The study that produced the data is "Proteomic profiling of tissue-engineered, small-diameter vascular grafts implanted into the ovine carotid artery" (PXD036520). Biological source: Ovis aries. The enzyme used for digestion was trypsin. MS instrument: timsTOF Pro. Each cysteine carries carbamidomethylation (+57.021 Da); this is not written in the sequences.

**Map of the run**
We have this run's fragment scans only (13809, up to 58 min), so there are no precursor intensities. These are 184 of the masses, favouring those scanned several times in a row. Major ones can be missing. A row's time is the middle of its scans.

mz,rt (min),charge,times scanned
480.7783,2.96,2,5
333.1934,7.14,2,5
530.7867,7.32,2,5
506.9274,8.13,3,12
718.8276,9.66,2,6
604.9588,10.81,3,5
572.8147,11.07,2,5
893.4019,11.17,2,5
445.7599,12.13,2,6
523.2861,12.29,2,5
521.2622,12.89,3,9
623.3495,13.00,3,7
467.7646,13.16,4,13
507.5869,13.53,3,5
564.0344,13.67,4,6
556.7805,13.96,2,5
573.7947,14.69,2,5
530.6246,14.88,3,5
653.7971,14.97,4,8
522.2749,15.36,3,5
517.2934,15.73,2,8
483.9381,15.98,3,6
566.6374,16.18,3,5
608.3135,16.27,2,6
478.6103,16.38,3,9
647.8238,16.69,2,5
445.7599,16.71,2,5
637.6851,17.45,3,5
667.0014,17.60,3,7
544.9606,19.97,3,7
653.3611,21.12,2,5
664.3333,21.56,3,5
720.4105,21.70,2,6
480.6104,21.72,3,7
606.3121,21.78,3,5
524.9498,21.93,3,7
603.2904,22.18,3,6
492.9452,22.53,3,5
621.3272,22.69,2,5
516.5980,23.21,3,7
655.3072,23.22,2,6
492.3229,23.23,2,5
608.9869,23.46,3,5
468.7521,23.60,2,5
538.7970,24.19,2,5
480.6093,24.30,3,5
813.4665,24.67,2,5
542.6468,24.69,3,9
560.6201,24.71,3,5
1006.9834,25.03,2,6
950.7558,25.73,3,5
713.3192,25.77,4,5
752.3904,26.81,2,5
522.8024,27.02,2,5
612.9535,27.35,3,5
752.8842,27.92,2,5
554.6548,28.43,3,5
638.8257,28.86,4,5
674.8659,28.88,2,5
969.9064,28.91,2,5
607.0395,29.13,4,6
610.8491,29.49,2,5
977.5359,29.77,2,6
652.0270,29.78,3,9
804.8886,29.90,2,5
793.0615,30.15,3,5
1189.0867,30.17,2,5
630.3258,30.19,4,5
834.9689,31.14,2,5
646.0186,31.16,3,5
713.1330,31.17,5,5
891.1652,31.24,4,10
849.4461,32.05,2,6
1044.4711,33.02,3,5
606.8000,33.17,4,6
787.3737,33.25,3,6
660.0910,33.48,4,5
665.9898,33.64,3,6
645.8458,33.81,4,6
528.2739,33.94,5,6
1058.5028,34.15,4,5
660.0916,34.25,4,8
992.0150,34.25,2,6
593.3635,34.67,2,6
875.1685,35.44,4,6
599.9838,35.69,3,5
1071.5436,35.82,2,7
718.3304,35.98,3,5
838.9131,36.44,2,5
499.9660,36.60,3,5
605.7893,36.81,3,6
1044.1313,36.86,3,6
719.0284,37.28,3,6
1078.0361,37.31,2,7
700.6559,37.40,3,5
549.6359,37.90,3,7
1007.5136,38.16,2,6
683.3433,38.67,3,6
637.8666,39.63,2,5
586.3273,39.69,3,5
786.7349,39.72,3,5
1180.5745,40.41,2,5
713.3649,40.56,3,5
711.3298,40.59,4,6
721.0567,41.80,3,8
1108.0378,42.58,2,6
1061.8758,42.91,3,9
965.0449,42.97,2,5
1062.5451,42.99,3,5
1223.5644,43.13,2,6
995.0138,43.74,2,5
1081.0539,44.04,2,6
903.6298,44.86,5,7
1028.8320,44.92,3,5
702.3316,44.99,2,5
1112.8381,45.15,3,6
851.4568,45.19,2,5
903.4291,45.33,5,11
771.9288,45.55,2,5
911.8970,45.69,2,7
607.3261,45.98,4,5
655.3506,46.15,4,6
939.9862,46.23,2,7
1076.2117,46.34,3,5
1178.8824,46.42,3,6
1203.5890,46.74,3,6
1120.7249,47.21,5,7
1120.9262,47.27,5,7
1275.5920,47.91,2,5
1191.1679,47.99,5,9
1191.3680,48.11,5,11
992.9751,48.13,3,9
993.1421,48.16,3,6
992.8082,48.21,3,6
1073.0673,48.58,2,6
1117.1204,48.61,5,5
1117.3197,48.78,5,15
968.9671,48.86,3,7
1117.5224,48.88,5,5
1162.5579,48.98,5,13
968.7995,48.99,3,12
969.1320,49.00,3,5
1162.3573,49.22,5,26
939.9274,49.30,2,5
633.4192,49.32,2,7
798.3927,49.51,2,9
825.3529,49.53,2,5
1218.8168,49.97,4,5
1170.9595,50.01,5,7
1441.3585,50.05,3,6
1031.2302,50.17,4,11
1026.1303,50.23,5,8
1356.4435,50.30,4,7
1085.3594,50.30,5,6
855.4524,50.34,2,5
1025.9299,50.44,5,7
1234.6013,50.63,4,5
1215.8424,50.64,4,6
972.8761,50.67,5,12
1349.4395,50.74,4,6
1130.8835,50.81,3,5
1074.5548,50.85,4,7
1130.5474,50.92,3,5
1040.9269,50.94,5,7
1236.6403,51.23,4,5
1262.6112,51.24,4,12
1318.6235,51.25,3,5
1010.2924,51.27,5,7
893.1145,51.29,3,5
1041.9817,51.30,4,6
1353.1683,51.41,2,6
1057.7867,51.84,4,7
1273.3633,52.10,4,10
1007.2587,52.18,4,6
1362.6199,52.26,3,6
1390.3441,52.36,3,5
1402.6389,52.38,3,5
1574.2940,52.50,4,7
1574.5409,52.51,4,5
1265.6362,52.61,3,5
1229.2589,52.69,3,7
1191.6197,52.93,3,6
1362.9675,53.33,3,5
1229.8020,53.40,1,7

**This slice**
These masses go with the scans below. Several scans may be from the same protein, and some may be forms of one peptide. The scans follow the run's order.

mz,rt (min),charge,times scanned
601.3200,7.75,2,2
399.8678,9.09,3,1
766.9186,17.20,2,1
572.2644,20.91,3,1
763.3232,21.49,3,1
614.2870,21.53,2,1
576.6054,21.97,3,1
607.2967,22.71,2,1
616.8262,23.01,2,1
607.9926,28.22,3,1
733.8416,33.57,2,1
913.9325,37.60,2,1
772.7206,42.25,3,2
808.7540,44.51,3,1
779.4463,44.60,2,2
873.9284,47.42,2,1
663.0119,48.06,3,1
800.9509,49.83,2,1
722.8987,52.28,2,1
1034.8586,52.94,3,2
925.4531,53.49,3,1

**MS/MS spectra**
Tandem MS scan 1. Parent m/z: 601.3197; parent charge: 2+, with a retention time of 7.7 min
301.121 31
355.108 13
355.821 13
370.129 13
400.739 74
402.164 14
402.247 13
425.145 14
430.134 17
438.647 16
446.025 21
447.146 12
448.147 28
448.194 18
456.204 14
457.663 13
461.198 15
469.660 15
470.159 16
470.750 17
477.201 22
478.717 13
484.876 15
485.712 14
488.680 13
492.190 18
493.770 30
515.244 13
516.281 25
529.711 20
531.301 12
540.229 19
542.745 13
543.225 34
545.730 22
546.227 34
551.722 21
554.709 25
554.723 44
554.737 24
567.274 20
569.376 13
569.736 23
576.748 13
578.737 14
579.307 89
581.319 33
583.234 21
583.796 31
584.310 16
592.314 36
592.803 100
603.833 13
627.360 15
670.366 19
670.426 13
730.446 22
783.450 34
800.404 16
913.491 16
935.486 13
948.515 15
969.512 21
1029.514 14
Likeliest peptide: TNGEIREINR (confidence 0.95)
Source protein: Annexin A1 (ANXA1, A0AC11BLS4)
Peaks accounted for: [(400.739, "y6++"), (402.164, "b4"), (402.247, "y3"), (493.770, "y8++"), (515.244, "b5"), (592.314, "prec-H2O++"), (592.803, "prec-NH3++"), (670.366, "y5-NH3"), (783.450, "y6-NH3"), (800.404, "b7"), (913.491, "b8"), (969.512, "y8-NH3")]

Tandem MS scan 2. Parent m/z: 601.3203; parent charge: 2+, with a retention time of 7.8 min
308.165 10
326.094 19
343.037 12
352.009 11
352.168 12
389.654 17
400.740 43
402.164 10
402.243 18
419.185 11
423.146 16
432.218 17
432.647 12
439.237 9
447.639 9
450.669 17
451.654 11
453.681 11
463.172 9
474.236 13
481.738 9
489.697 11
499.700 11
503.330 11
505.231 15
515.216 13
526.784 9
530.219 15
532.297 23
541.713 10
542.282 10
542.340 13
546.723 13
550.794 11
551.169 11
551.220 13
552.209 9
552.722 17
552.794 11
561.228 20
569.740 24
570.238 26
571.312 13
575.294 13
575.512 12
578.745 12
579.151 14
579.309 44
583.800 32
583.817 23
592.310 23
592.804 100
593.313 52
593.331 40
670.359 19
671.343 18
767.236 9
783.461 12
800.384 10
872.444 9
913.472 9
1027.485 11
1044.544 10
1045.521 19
Same precursor as scan 1 and at about the same time. Recurring here: that scan's b4, b8, y3 and y6++.
Likeliest peptide: TNGEIREINR (confidence 0.95)
Source protein: Annexin A1 (ANXA1, A0AC11BLS4)
Peaks accounted for: [(400.740, "y6++"), (402.164, "b4"), (402.243, "y3"), (542.282, "y9-NH3++"), (550.794, "y9++"), (592.310, "prec-H2O++"), (592.804, "prec-NH3++"), (670.359, "y5-NH3"), (671.343, "b6"), (783.461, "y6-NH3"), (800.384, "b7"), (913.472, "b8")]

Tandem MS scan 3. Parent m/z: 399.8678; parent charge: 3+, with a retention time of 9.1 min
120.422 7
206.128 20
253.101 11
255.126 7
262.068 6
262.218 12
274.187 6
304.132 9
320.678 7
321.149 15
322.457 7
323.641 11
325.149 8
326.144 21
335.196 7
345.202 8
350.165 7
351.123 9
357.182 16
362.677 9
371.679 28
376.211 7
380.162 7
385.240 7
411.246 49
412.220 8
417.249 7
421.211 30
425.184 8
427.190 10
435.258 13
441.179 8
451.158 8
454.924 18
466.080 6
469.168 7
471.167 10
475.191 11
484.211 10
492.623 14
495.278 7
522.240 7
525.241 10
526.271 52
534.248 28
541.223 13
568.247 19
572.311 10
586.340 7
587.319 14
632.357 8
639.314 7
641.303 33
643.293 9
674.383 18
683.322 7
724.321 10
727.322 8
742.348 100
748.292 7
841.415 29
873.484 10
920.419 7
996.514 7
Likeliest peptide: LQDVTDDHVR (confidence 0.99)
Source protein: Flavin reductase (NADPH) (JEQ12_005320, A0A836CX33)
Peaks accounted for: [(206.128, "y3++"), (255.126, "y4-NH3++"), (274.187, "y2"), (321.149, "y5++"), (357.182, "b3"), (362.677, "y6-H2O++"), (371.679, "y6++"), (411.246, "y3"), (421.211, "y7++"), (469.168, "TDDH internal"), (526.271, "y4"), (534.248, "y9-NH3++"), (641.303, "y5"), (742.348, "y6"), (841.415, "y7")]

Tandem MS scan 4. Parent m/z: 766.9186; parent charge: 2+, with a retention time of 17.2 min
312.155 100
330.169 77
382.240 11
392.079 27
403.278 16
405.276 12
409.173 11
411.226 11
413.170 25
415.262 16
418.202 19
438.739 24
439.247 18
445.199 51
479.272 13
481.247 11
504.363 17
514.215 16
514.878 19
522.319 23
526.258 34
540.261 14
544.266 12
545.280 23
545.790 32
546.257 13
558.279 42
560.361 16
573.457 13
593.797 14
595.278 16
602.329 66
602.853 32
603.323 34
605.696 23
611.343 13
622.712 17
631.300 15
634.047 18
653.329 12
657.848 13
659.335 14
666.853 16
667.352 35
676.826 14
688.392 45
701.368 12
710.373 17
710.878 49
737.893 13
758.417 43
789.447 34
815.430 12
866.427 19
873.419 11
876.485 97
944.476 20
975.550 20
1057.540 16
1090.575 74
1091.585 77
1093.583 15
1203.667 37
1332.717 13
Likeliest peptide: LSEIDVSTEGVKGAK (confidence 0.90)
Source protein: EF-hand domain-containing protein (JEQ12_003860, A0A6P3EIF1)
Peaks accounted for: [(312.155, "b3-H2O"), (330.169, "b3"), (438.739, "y9++"), (479.272, "y10-H2O++"), (540.261, "b5-H2O"), (545.790, "y11++"), (558.279, "b5"), (602.329, "y12++"), (657.848, "y13-H2O++"), (666.853, "y13++"), (688.392, "y7"), (701.368, "y14-H2O++"), (710.373, "y14++"), (789.447, "y8"), (876.485, "y9"), (975.550, "y10"), (1090.575, "y11"), (1091.585, "y11 M+1"), (1203.667, "y12"), (1332.717, "y13")]

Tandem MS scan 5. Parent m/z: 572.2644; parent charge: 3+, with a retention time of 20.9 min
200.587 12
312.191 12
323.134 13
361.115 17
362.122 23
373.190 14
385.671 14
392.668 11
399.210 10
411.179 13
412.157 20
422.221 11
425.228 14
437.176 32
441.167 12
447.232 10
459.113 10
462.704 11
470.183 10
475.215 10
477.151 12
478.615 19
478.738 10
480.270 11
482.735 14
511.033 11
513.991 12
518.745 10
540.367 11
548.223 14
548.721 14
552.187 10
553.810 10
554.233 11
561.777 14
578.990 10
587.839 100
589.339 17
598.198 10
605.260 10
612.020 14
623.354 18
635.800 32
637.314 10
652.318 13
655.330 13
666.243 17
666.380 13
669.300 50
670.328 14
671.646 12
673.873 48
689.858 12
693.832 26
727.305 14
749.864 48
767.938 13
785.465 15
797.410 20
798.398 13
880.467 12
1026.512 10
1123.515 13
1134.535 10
Likeliest peptide: SEIDMNDIKACYQK (confidence 0.90)
Source protein: Annexin A1 (ANXA1, A0AC11BLS4)
Peaks accounted for: [(399.210, "y6++"), (447.232, "y7-NH3++"), (561.777, "y9-NH3++"), (635.800, "y10++"), (669.300, "y5"), (749.864, "y12++"), (797.410, "y6")]

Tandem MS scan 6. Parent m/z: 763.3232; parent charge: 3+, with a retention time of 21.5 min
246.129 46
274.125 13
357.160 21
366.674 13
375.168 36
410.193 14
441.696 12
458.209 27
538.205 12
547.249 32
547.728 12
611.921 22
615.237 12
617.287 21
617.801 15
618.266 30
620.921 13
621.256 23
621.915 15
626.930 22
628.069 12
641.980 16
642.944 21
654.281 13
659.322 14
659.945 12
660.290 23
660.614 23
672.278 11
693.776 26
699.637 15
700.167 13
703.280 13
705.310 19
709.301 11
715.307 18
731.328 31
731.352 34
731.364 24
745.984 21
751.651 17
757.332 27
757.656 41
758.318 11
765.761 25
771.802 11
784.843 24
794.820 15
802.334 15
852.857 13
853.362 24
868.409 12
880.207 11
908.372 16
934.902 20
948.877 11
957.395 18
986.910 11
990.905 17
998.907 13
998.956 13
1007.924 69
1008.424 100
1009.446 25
Likeliest peptide: CLTTDEYDGHTTYPSHVYE (confidence 0.90)
Source protein: Flavin reductase (NADPH) (JEQ12_005320, A0A836CX33)
Peaks accounted for: [(246.129, "a2"), (274.125, "b2"), (357.160, "b3-H2O"), (375.168, "b3"), (410.193, "y3"), (458.209, "b4-H2O"), (547.249, "y4"), (617.287, "y10++"), (672.278, "y17+++"), (731.328, "y6"), (757.656, "prec-NH3+++"), (784.843, "y13++"), (957.395, "y16++"), (998.907, "y17-H2O++"), (1007.924, "y17++"), (1008.424, "y17++ M+1")]

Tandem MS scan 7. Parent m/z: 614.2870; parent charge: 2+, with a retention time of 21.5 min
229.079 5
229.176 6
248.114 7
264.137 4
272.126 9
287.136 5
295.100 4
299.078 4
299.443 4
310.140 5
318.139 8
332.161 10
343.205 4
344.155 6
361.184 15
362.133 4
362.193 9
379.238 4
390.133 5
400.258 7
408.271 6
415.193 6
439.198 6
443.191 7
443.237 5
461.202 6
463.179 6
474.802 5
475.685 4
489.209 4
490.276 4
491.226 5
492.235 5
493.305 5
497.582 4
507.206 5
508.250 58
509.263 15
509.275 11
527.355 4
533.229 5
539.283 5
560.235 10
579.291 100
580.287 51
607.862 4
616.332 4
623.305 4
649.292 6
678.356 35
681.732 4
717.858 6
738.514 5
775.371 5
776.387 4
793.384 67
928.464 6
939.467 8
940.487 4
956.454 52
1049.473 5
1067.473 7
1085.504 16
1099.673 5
Likeliest peptide: AAEYDVAFGER (confidence 0.99)
Source protein: Collagen alpha-1(VI) chain (JEQ12_001909, A0A836AQS6)
Peaks accounted for: [(272.126, "b3"), (287.136, "y2-NH3"), (344.155, "y3-NH3"), (361.184, "y3"), (491.226, "y4-NH3"), (508.250, "y4"), (579.291, "y5"), (649.292, "b6"), (678.356, "y6"), (775.371, "y7-H2O"), (793.384, "y7"), (956.454, "y8"), (1067.473, "y9-H2O"), (1085.504, "y9")]

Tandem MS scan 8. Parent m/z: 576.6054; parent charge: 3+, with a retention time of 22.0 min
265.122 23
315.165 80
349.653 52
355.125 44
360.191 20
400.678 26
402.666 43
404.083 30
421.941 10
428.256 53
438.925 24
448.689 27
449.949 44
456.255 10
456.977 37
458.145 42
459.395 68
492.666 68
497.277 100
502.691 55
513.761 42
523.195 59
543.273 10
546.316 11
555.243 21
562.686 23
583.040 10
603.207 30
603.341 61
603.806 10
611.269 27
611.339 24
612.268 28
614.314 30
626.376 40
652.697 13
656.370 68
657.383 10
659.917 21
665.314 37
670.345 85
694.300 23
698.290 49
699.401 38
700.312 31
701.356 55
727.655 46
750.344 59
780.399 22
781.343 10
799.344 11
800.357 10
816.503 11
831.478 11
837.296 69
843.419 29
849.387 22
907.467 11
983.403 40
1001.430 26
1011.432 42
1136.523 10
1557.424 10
Likeliest peptide: DLAKDIASDTSGDYEK (confidence 0.90)
Source protein: Annexin A1 (ANXA1, A0AC11BLS4)
Peaks accounted for: [(349.653, "y6++"), (428.256, "b4"), (448.689, "y8-H2O++"), (543.273, "b5"), (611.269, "y5"), (656.370, "b6"), (698.290, "y6"), (750.344, "y14++"), (781.343, "y7-H2O"), (799.344, "y7"), (983.403, "y9-H2O")]

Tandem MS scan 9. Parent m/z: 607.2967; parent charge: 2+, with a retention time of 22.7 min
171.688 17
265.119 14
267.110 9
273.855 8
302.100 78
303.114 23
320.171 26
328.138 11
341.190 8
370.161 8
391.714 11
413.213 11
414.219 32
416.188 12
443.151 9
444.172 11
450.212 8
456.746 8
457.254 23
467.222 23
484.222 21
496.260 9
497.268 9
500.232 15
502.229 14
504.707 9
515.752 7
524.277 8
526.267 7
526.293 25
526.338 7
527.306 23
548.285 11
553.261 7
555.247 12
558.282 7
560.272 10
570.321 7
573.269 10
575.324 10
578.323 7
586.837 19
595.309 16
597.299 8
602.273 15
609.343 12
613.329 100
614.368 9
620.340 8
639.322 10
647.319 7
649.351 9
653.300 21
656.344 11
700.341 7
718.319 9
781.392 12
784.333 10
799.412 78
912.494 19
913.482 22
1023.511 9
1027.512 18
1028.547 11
Likeliest peptide: DADLWSLHEK (confidence 0.99)
Source protein: Serine hydroxymethyltransferase, cytosolic (SHMT1, P35623)
Peaks accounted for: [(302.100, "b3"), (413.213, "y3"), (456.746, "y7++"), (467.222, "SLHE internal"), (502.229, "DLWS internal"), (526.293, "y4"), (595.309, "y5-H2O"), (613.329, "y5"), (781.392, "y6-H2O"), (799.412, "y6"), (912.494, "y7"), (1027.512, "y8")]

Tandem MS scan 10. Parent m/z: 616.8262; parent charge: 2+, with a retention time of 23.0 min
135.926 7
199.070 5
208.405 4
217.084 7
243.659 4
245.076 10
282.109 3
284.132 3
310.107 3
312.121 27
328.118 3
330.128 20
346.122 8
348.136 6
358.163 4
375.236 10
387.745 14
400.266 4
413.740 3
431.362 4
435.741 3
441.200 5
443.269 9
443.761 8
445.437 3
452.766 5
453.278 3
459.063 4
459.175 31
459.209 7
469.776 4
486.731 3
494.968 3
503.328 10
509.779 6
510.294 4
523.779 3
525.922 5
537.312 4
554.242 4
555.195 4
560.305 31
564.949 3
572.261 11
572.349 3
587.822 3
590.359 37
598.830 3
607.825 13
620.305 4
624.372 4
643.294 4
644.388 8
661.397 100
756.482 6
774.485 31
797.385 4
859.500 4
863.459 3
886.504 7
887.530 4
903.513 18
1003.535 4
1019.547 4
Likeliest peptide: (ac)-ATDELASKLSR (confidence 0.99)
Source protein: EF-hand domain-containing protein (JEQ12_003860, A0A6P3EIF1)
Peaks accounted for: [(199.070, "TD-H2O internal"), (217.084, "TD internal"), (245.076, "DE internal"), (312.121, "b3-H2O"), (330.128, "b3"), (346.122, "TDE internal"), (358.163, "DEL internal"), (375.236, "y3"), (387.745, "y7++"), (443.269, "y8-H2O++"), (443.761, "y8-NH3++"), (459.175, "b4"), (459.209, "TDEL internal"), (503.328, "y4"), (509.779, "y9++"), (554.242, "b5-H2O"), (560.305, "y10++"), (572.261, "b5"), (572.349, "y5-H2O"), (590.359, "y5"), (607.825, "prec-H2O++"), (643.294, "b6"), (661.397, "y6"), (756.482, "y7-H2O"), (774.485, "y7"), (886.504, "y8-NH3"), (903.513, "y8")]

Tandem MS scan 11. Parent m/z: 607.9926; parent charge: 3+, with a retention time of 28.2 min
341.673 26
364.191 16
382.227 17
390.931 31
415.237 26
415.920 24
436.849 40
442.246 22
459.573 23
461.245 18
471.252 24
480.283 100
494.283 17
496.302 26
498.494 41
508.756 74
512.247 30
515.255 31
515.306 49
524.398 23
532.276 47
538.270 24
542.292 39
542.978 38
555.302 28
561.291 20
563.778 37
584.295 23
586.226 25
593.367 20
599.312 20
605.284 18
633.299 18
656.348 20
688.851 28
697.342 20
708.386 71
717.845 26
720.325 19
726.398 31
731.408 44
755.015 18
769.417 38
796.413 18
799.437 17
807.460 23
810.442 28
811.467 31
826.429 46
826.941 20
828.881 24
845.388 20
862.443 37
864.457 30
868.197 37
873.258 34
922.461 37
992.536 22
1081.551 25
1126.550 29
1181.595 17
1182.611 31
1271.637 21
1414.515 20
Likeliest peptide: VADGKAVTGTDVDIVFSK (confidence 0.99)
Source protein: Tubulin polymerization promoting protein family member 3 (TPPP3, A0AC11CTV9)
Peaks accounted for: [(364.191, "y3-NH3"), (471.252, "b5"), (480.283, "y4"), (532.276, "y10-NH3++"), (542.292, "b6"), (593.367, "y5"), (708.386, "y6"), (731.408, "y14-H2O++"), (799.437, "b9"), (807.460, "y7"), (826.429, "y16++"), (1181.595, "y11")]

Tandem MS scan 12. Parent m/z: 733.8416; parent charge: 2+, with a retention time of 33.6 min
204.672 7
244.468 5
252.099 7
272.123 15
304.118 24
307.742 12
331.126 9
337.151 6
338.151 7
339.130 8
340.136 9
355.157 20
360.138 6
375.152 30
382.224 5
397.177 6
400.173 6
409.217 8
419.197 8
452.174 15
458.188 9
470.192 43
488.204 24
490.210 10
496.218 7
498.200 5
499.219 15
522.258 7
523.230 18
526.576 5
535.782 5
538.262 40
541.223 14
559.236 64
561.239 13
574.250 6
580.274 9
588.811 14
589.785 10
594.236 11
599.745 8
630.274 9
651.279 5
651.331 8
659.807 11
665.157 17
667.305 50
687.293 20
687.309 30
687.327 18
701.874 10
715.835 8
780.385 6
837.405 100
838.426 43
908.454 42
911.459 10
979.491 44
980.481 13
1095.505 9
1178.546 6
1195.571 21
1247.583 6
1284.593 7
Likeliest peptide: (ac)-AASTDAAGLEESFR (confidence 0.99)
Source protein: Tubulin polymerization promoting protein family member 3 (TPPP3, A0AC11CTV9)
Peaks accounted for: [(272.123, "b3"), (355.157, "b4-H2O"), (375.152, "ASTD internal"), (409.217, "y3"), (470.192, "b5-H2O"), (488.204, "b5"), (538.262, "y4"), (541.223, "b6-H2O"), (559.236, "b6"), (630.274, "b7"), (667.305, "y5"), (687.293, "b8"), (780.385, "y6"), (837.405, "y7"), (908.454, "y8"), (979.491, "y9"), (1178.546, "y11-NH3"), (1195.571, "y11")]

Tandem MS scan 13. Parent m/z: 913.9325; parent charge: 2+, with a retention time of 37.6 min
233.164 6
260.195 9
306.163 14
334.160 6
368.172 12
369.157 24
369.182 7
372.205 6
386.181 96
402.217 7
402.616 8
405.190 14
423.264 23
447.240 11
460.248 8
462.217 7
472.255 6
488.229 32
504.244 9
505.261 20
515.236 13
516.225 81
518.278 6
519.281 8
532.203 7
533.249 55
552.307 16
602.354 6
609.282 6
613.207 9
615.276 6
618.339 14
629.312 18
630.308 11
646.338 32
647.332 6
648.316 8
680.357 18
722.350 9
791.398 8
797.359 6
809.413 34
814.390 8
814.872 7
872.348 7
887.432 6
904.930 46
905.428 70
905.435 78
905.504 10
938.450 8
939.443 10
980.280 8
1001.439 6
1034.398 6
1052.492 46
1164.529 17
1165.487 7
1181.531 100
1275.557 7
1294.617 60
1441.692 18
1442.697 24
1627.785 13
Likeliest peptide: QAWFIENEEQEYIK (confidence 0.99)
Source protein: Annexin A1 (ANXA1, A0AC11BLS4)
Peaks accounted for: [(260.195, "y2"), (368.172, "b3-H2O"), (369.157, "b3-NH3"), (386.181, "b3"), (405.190, "AWF internal"), (423.264, "y3"), (447.240, "WFI internal"), (504.244, "FIEN internal"), (515.236, "b4-H2O"), (516.225, "b4-NH3"), (518.278, "AWFI internal"), (533.249, "b4"), (552.307, "y4"), (618.339, "a5"), (629.312, "b5-NH3"), (646.338, "b5"), (680.357, "y5"), (791.398, "y6-H2O"), (809.413, "y6"), (814.390, "y12++"), (904.930, "prec-H2O++"), (905.428, "prec-NH3++"), (905.435, "prec-H2O++ M+1"), (938.450, "y7"), (1001.439, "b8-NH3"), (1052.492, "y8"), (1164.529, "y9-NH3"), (1181.531, "y9"), (1275.557, "b10"), (1294.617, "y10"), (1441.692, "y11"), (1442.697, "y11 M+1"), (1627.785, "y12")]

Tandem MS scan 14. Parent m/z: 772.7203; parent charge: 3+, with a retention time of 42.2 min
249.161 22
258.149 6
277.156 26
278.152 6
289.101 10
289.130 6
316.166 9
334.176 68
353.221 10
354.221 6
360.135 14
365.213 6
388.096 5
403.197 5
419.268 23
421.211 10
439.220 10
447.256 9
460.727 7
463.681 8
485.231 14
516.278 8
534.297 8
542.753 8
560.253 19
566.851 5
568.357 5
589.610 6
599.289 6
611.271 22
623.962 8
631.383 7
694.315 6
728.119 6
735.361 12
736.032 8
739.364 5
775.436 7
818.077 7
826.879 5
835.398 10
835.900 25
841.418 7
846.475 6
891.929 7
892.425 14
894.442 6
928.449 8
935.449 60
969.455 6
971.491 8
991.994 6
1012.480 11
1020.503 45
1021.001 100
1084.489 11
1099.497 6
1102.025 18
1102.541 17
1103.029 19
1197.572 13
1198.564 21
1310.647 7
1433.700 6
Likeliest peptide: LYGISLCQAILDETKGDYEK (confidence 0.99)
Source protein: Annexin A1 (ANXA1, A0AC11BLS4)
Peaks accounted for: [(249.161, "a2"), (258.149, "y2-H2O"), (277.156, "b2"), (316.166, "b3-H2O"), (334.176, "b3"), (360.135, "CQA internal"), (419.268, "a4"), (421.211, "y3-H2O"), (439.220, "y3"), (447.256, "b4"), (485.231, "y8++"), (516.278, "b5-H2O"), (534.297, "b5"), (542.753, "y9++"), (599.289, "y10++"), (611.271, "y5"), (739.364, "y6"), (826.879, "y14-NH3++"), (835.398, "y14++"), (891.929, "y15++"), (892.425, "y15++ M+1"), (969.455, "y8"), (991.994, "y17++"), (1012.480, "b18-NH3++"), (1020.503, "y18++"), (1021.001, "b18++"), (1084.489, "y9"), (1102.025, "y19++"), (1197.572, "y10"), (1310.647, "y11")]

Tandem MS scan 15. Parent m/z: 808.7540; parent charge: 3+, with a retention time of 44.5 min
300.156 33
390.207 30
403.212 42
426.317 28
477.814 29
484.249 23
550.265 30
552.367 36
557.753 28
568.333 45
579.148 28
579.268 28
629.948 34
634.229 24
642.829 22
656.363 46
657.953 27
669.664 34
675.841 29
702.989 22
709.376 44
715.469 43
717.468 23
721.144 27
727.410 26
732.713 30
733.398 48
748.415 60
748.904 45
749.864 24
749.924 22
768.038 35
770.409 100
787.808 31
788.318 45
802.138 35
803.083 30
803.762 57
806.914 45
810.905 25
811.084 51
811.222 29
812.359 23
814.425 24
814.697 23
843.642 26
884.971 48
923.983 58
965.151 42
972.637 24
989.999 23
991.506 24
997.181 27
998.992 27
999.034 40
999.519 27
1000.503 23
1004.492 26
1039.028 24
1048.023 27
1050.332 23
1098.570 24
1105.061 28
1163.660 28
Likeliest peptide: DLAKDIASDTSGDYEKALLSLAK (confidence 0.90)
Source protein: Annexin A1 (ANXA1, A0AC11BLS4)
Peaks accounted for: [(300.156, "b3"), (550.265, "b11-H2O++"), (568.333, "y10++"), (579.268, "b12-NH3++"), (656.363, "b6"), (709.376, "b7-H2O"), (715.469, "y7"), (727.410, "b7"), (732.713, "y21+++"), (748.415, "y14++"), (770.409, "y22+++"), (803.083, "prec-NH3+++"), (814.425, "b8"), (989.999, "y19-H2O++"), (998.992, "y19++"), (1098.570, "y21++")]

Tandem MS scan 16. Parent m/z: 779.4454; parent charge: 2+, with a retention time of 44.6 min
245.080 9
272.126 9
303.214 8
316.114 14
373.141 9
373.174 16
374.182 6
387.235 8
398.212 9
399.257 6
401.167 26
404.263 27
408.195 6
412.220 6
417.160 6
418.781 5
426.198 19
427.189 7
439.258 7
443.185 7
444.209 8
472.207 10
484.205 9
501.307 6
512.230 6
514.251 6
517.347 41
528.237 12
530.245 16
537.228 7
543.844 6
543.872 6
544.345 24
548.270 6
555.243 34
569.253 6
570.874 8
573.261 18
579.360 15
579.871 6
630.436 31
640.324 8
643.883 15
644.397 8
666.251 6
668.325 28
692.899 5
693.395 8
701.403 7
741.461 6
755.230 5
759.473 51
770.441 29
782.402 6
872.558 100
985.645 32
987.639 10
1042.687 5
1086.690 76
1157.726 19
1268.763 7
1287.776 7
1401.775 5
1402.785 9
Likeliest peptide: GVDEATIIEILTKR (confidence 0.99)
Source protein: Annexin A1 (ANXA1, A0AC11BLS4)
Peaks accounted for: [(272.126, "b3"), (303.214, "y2"), (316.114, "DEA internal"), (373.174, "a4"), (387.235, "y3-NH3"), (401.167, "b4"), (404.263, "y3"), (417.160, "DEAT internal"), (444.209, "a5"), (472.207, "b5"), (517.347, "y4"), (543.844, "y9++"), (555.243, "b6-H2O"), (573.261, "b6"), (579.360, "y10++"), (630.436, "y5"), (643.883, "y11++"), (668.325, "b7-H2O"), (692.899, "y12-NH3++"), (693.395, "y12-NH3++ M+1"), (701.403, "y12++"), (741.461, "y6-H2O"), (759.473, "y6"), (770.441, "prec-H2O++"), (872.558, "y7"), (985.645, "y8"), (1086.690, "y9"), (1157.726, "y10"), (1268.763, "y11-H2O")]

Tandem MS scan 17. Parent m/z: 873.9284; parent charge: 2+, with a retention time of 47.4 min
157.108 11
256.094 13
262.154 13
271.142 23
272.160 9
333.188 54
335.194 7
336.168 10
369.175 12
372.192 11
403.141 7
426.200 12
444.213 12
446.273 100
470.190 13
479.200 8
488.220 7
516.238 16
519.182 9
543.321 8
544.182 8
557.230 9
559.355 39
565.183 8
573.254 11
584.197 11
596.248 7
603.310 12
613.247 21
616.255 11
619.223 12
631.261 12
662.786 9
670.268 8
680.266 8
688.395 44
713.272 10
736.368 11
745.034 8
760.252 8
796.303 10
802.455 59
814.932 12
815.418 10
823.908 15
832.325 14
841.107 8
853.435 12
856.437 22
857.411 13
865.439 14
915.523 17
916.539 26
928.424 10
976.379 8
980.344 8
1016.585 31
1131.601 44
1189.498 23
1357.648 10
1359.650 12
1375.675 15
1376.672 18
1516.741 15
Likeliest peptide: (carb)-GLGTDEDTLNEILASR (confidence 0.85)
Source protein: Annexin A1 (ANXA1, A0AC11BLS4)
Peaks accounted for: [(157.108, "y1-H2O"), (262.154, "y2"), (271.142, "b3"), (272.160, "LGT internal"), (333.188, "y3"), (372.192, "b4"), (444.213, "DTLN internal"), (446.273, "y4"), (559.355, "y5"), (616.255, "b6"), (688.395, "y6"), (713.272, "b7-H2O"), (802.455, "y7"), (815.418, "y15-NH3++"), (823.908, "y15++"), (832.325, "b8"), (915.523, "y8"), (1016.585, "y9"), (1131.601, "y10"), (1357.648, "y12-H2O"), (1375.675, "y12"), (1376.672, "y12 M+1"), (1516.741, "y14-NH3")]

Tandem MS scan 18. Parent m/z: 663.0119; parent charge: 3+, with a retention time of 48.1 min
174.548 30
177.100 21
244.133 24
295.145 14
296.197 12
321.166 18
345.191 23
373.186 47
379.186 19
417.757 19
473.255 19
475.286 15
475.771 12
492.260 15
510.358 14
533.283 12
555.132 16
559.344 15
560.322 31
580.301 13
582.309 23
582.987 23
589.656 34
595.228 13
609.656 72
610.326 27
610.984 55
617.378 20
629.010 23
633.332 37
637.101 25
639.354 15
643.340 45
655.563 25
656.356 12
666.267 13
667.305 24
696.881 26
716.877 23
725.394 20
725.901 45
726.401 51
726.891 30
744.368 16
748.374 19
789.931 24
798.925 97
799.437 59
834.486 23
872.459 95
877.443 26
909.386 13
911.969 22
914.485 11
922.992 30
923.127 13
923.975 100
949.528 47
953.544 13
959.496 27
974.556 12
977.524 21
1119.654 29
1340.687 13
Likeliest peptide: AATFFGCIGIDKFGEILK (confidence 0.90)
Source protein: Adenosine kinase (ADK, A0AC11CHV6)
Peaks accounted for: [(244.133, "b3"), (373.186, "b4-H2O"), (417.757, "y7++"), (559.344, "y5"), (560.322, "y10++"), (696.881, "y12++"), (716.877, "y13-NH3++"), (725.394, "y13++"), (798.925, "y14++"), (872.459, "y15++"), (911.969, "b17-H2O++"), (922.992, "y16++"), (949.528, "y8")]

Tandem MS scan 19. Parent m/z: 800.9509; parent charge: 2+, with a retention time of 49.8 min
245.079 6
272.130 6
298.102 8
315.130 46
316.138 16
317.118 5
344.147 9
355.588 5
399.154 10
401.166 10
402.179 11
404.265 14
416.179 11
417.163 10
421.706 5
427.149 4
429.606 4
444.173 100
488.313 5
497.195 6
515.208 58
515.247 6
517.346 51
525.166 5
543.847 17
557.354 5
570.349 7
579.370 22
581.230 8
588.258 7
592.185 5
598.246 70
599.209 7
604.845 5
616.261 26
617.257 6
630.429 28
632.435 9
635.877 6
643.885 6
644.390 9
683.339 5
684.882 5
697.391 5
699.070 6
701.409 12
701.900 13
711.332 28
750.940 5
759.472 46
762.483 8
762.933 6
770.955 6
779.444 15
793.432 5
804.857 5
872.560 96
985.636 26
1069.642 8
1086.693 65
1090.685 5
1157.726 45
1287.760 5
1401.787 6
Compared with scan 16, this peptide measures about 43.01 Da heavier. Recurring here: that scan's y7, y8, y9, y9++, y10, y10++, y11++ and y12++. Moved by the same mass: scan 16's b3 to 315.130, b4 to 444.173, b5 to 515.208, b6 to 616.261.
Likeliest peptide: (carb)-GVDEATIIEILTKR (confidence 0.90)
Source protein: Annexin A1 (ANXA1, A0AC11BLS4)
Peaks accounted for: [(245.079, "DE internal"), (315.130, "b3"), (344.147, "VDE internal"), (404.265, "y3"), (416.179, "a4"), (417.163, "DEAT internal"), (444.173, "b4"), (497.195, "b5-H2O"), (515.208, "b5"), (517.346, "y4"), (543.847, "y9++"), (579.370, "y10++"), (588.258, "a6"), (598.246, "b6-H2O"), (616.261, "b6"), (630.429, "y5"), (643.885, "y11++"), (644.390, "y11++ M+1"), (701.409, "y12++"), (711.332, "b7-H2O"), (750.940, "y13++"), (759.472, "y6"), (872.560, "y7"), (985.636, "y8"), (1069.642, "y9-NH3"), (1086.693, "y9"), (1157.726, "y10"), (1401.787, "y12")]

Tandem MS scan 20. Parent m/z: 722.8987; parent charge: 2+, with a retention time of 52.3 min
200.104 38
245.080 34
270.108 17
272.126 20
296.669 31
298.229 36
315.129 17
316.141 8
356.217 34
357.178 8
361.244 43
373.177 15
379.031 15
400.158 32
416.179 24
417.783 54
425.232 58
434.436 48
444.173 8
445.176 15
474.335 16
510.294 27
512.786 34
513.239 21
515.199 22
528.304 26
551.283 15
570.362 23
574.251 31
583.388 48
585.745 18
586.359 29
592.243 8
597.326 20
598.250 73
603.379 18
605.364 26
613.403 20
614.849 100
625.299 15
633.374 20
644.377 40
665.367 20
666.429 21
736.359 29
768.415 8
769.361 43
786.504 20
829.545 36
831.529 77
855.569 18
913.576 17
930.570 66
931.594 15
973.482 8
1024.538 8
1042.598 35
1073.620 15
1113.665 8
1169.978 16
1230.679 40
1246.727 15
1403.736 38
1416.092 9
Against scan 19, this peptide measures about 156.10 Da lighter. The peaks in common include that scan's b3 and b4. Shifted by that mass: that scan's y4 to 361.244 (y3 here), y5 to 474.335 (y4 here), y6 to 603.379 (y5 here), y8 to 829.545 (y7 here), y9 to 930.570 (y8 here).
Likeliest peptide: (carb)-GVDEATIIEILTK (confidence 0.80)
Source protein: Annexin A1 (ANXA1, A0AC11BLS4), if the peptide is right
Peaks accounted for: [(200.104, "b2"), (315.129, "b3"), (356.217, "IIE internal"), (361.244, "y3"), (416.179, "a4"), (444.173, "b4"), (474.335, "y4"), (598.250, "b6-H2O"), (603.379, "y5"), (614.849, "y11-NH3++"), (829.545, "y7"), (913.576, "y8-NH3"), (930.570, "y8")]

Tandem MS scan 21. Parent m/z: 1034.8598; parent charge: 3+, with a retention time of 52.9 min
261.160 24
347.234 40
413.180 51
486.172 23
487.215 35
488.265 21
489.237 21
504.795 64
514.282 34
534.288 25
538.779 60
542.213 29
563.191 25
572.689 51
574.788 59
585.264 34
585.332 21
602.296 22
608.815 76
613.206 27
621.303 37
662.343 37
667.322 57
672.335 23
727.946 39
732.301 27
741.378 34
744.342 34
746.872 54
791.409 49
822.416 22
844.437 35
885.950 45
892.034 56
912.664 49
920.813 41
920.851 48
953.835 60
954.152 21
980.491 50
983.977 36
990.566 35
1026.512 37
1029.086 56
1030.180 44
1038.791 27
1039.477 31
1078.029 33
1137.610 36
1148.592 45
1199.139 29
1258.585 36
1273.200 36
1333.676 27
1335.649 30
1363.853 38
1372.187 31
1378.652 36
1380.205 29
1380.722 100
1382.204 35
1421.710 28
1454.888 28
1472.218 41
Likeliest peptide: (ac)-AMVSEFLKQAWFIENEEQEYIKTVK (confidence 0.90)
Source protein: Annexin A1 (ANXA1, A0AC11BLS4)
Peaks accounted for: [(347.234, "y3"), (413.180, "b4-H2O"), (504.795, "y8++"), (514.282, "KQAW internal"), (538.779, "b9++"), (667.322, "b11++"), (746.872, "y12-NH3++"), (990.566, "y8-H2O"), (1039.477, "b17-NH3++"), (1078.029, "y17++"), (1137.610, "y9"), (1333.676, "b11"), (1378.652, "b22++"), (1380.205, "y22++"), (1380.722, "y11")]

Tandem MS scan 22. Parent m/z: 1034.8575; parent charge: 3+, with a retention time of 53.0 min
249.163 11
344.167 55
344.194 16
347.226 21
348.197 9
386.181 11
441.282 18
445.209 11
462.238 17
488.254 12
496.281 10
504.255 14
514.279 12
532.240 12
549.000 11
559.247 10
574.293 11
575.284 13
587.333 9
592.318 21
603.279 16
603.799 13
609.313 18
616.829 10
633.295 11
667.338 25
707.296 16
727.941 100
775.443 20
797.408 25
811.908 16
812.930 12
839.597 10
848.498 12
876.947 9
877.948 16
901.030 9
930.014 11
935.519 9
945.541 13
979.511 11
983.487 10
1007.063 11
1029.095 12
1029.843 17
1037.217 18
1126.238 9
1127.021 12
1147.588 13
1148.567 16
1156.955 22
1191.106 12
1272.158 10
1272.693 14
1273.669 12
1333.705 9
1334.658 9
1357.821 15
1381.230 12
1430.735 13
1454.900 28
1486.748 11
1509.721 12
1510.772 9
Likeliest peptide: (ac)-AMVSEFLKQAWFIENEEQEYIKTVK (confidence 0.90)
Source protein: Annexin A1 (ANXA1, A0AC11BLS4)
Peaks accounted for: [(344.167, "b3"), (347.226, "y3"), (386.181, "QAW internal"), (441.282, "LKQA internal"), (496.281, "y8-NH3++"), (514.279, "KQAW internal"), (574.293, "b10++"), (667.338, "b11++"), (707.296, "b6"), (797.408, "b13++"), (811.908, "y13++"), (876.947, "y14-NH3++"), (983.487, "b16++"), (1147.588, "b10"), (1272.158, "y20++"), (1486.748, "y24-NH3++"), (1509.721, "y12")]

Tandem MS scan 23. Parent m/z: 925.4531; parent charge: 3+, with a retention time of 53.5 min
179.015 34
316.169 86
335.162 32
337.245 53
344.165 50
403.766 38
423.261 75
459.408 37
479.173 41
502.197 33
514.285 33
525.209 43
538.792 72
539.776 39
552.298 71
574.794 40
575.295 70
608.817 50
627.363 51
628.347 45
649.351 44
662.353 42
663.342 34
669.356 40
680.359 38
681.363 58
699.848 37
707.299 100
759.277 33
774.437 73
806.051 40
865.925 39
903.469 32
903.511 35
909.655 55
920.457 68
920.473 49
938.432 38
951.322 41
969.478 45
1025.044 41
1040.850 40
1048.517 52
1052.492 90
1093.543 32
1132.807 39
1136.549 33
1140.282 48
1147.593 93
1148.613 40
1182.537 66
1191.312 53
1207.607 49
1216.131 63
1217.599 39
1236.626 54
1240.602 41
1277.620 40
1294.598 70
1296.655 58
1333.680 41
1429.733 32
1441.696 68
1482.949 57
Against scan 22, the neutral mass is about 328.21 Da lighter. The peaks in common include that scan's b3, b6 and b10.
Likeliest peptide: (ac)-AMVSEFLKQAWFIENEEQEYIK (confidence 0.90)
Source protein: Annexin A1 (ANXA1, A0AC11BLS4)
Peaks accounted for: [(316.169, "a3"), (344.165, "b3"), (423.261, "y3"), (552.298, "y4"), (662.353, "y5-H2O"), (663.342, "y5-NH3"), (680.359, "y5"), (707.299, "b6"), (938.432, "y7"), (969.478, "y15-NH3++"), (1052.492, "y8"), (1147.593, "b10"), (1294.598, "y10"), (1333.680, "b11"), (1441.696, "y11")]

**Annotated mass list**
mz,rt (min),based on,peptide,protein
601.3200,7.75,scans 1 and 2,TNGEIREINR,ANXA1
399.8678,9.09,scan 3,LQDVTDDHVR,Flavin reductase (NADPH) (A0A836CX33)
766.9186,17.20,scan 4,LSEIDVSTEGVKGAK,EF-hand domain-containing protein (A0A6P3EIF1)
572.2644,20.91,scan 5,SEIDMNDIKACYQK,ANXA1
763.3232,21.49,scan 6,CLTTDEYDGHTTYPSHVYE,Flavin reductase (NADPH) (A0A836CX33)
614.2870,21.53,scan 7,AAEYDVAFGER,Collagen alpha-1(VI) chain (A0A836AQS6)
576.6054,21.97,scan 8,DLAKDIASDTSGDYEK,ANXA1
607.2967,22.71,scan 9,DADLWSLHEK,SHMT1
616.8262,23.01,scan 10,(ac)-ATDELASKLSR,EF-hand domain-containing protein (A0A6P3EIF1)
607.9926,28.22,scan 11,VADGKAVTGTDVDIVFSK,TPPP3
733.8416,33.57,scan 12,(ac)-AASTDAAGLEESFR,TPPP3
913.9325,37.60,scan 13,QAWFIENEEQEYIK,ANXA1
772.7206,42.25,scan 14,LYGISLCQAILDETKGDYEK,ANXA1
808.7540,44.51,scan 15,DLAKDIASDTSGDYEKALLSLAK,ANXA1
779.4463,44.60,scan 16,GVDEATIIEILTKR,ANXA1
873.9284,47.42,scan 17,(carb)-GLGTDEDTLNEILASR,ANXA1
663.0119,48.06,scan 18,AATFFGCIGIDKFGEILK,ADK
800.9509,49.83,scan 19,(carb)-GVDEATIIEILTKR,ANXA1
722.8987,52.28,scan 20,(carb)-GVDEATIIEILTK (uncertain),"ANXA1, if the peptide is right"
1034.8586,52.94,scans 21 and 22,(ac)-AMVSEFLKQAWFIENEEQEYIKTVK,ANXA1
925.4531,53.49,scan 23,(ac)-AMVSEFLKQAWFIENEEQEYIK,ANXA1

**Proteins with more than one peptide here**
- Scans 1, 2, 5, 8, 13, 14, 15, 16, 17, 19, 21, 22 and 23: 10 peptides of Annexin A1 (ANXA1, A0AC11BLS4). These scans cover residues 2-26, 59-72, 129-154, 163-185 and 304-337 of its 346 residues. Scan 20 may belong here too.
- Scans 3 and 6: 2 peptides of Flavin reductase (NADPH) (JEQ12_005320, A0A836CX33). These scans cover residues 125-134 and 188-206 of its 206 residues.
- Scans 4 and 10: 2 peptides of EF-hand domain-containing protein (JEQ12_003860, A0A6P3EIF1). These scans cover residues 2-12 and 177-191 of its 240 residues.
- Scans 11 and 12: 2 peptides of Tubulin polymerization promoting protein family member 3 (TPPP3, A0AC11CTV9). These scans cover residues 104-117 and 146-163 of its 297 residues.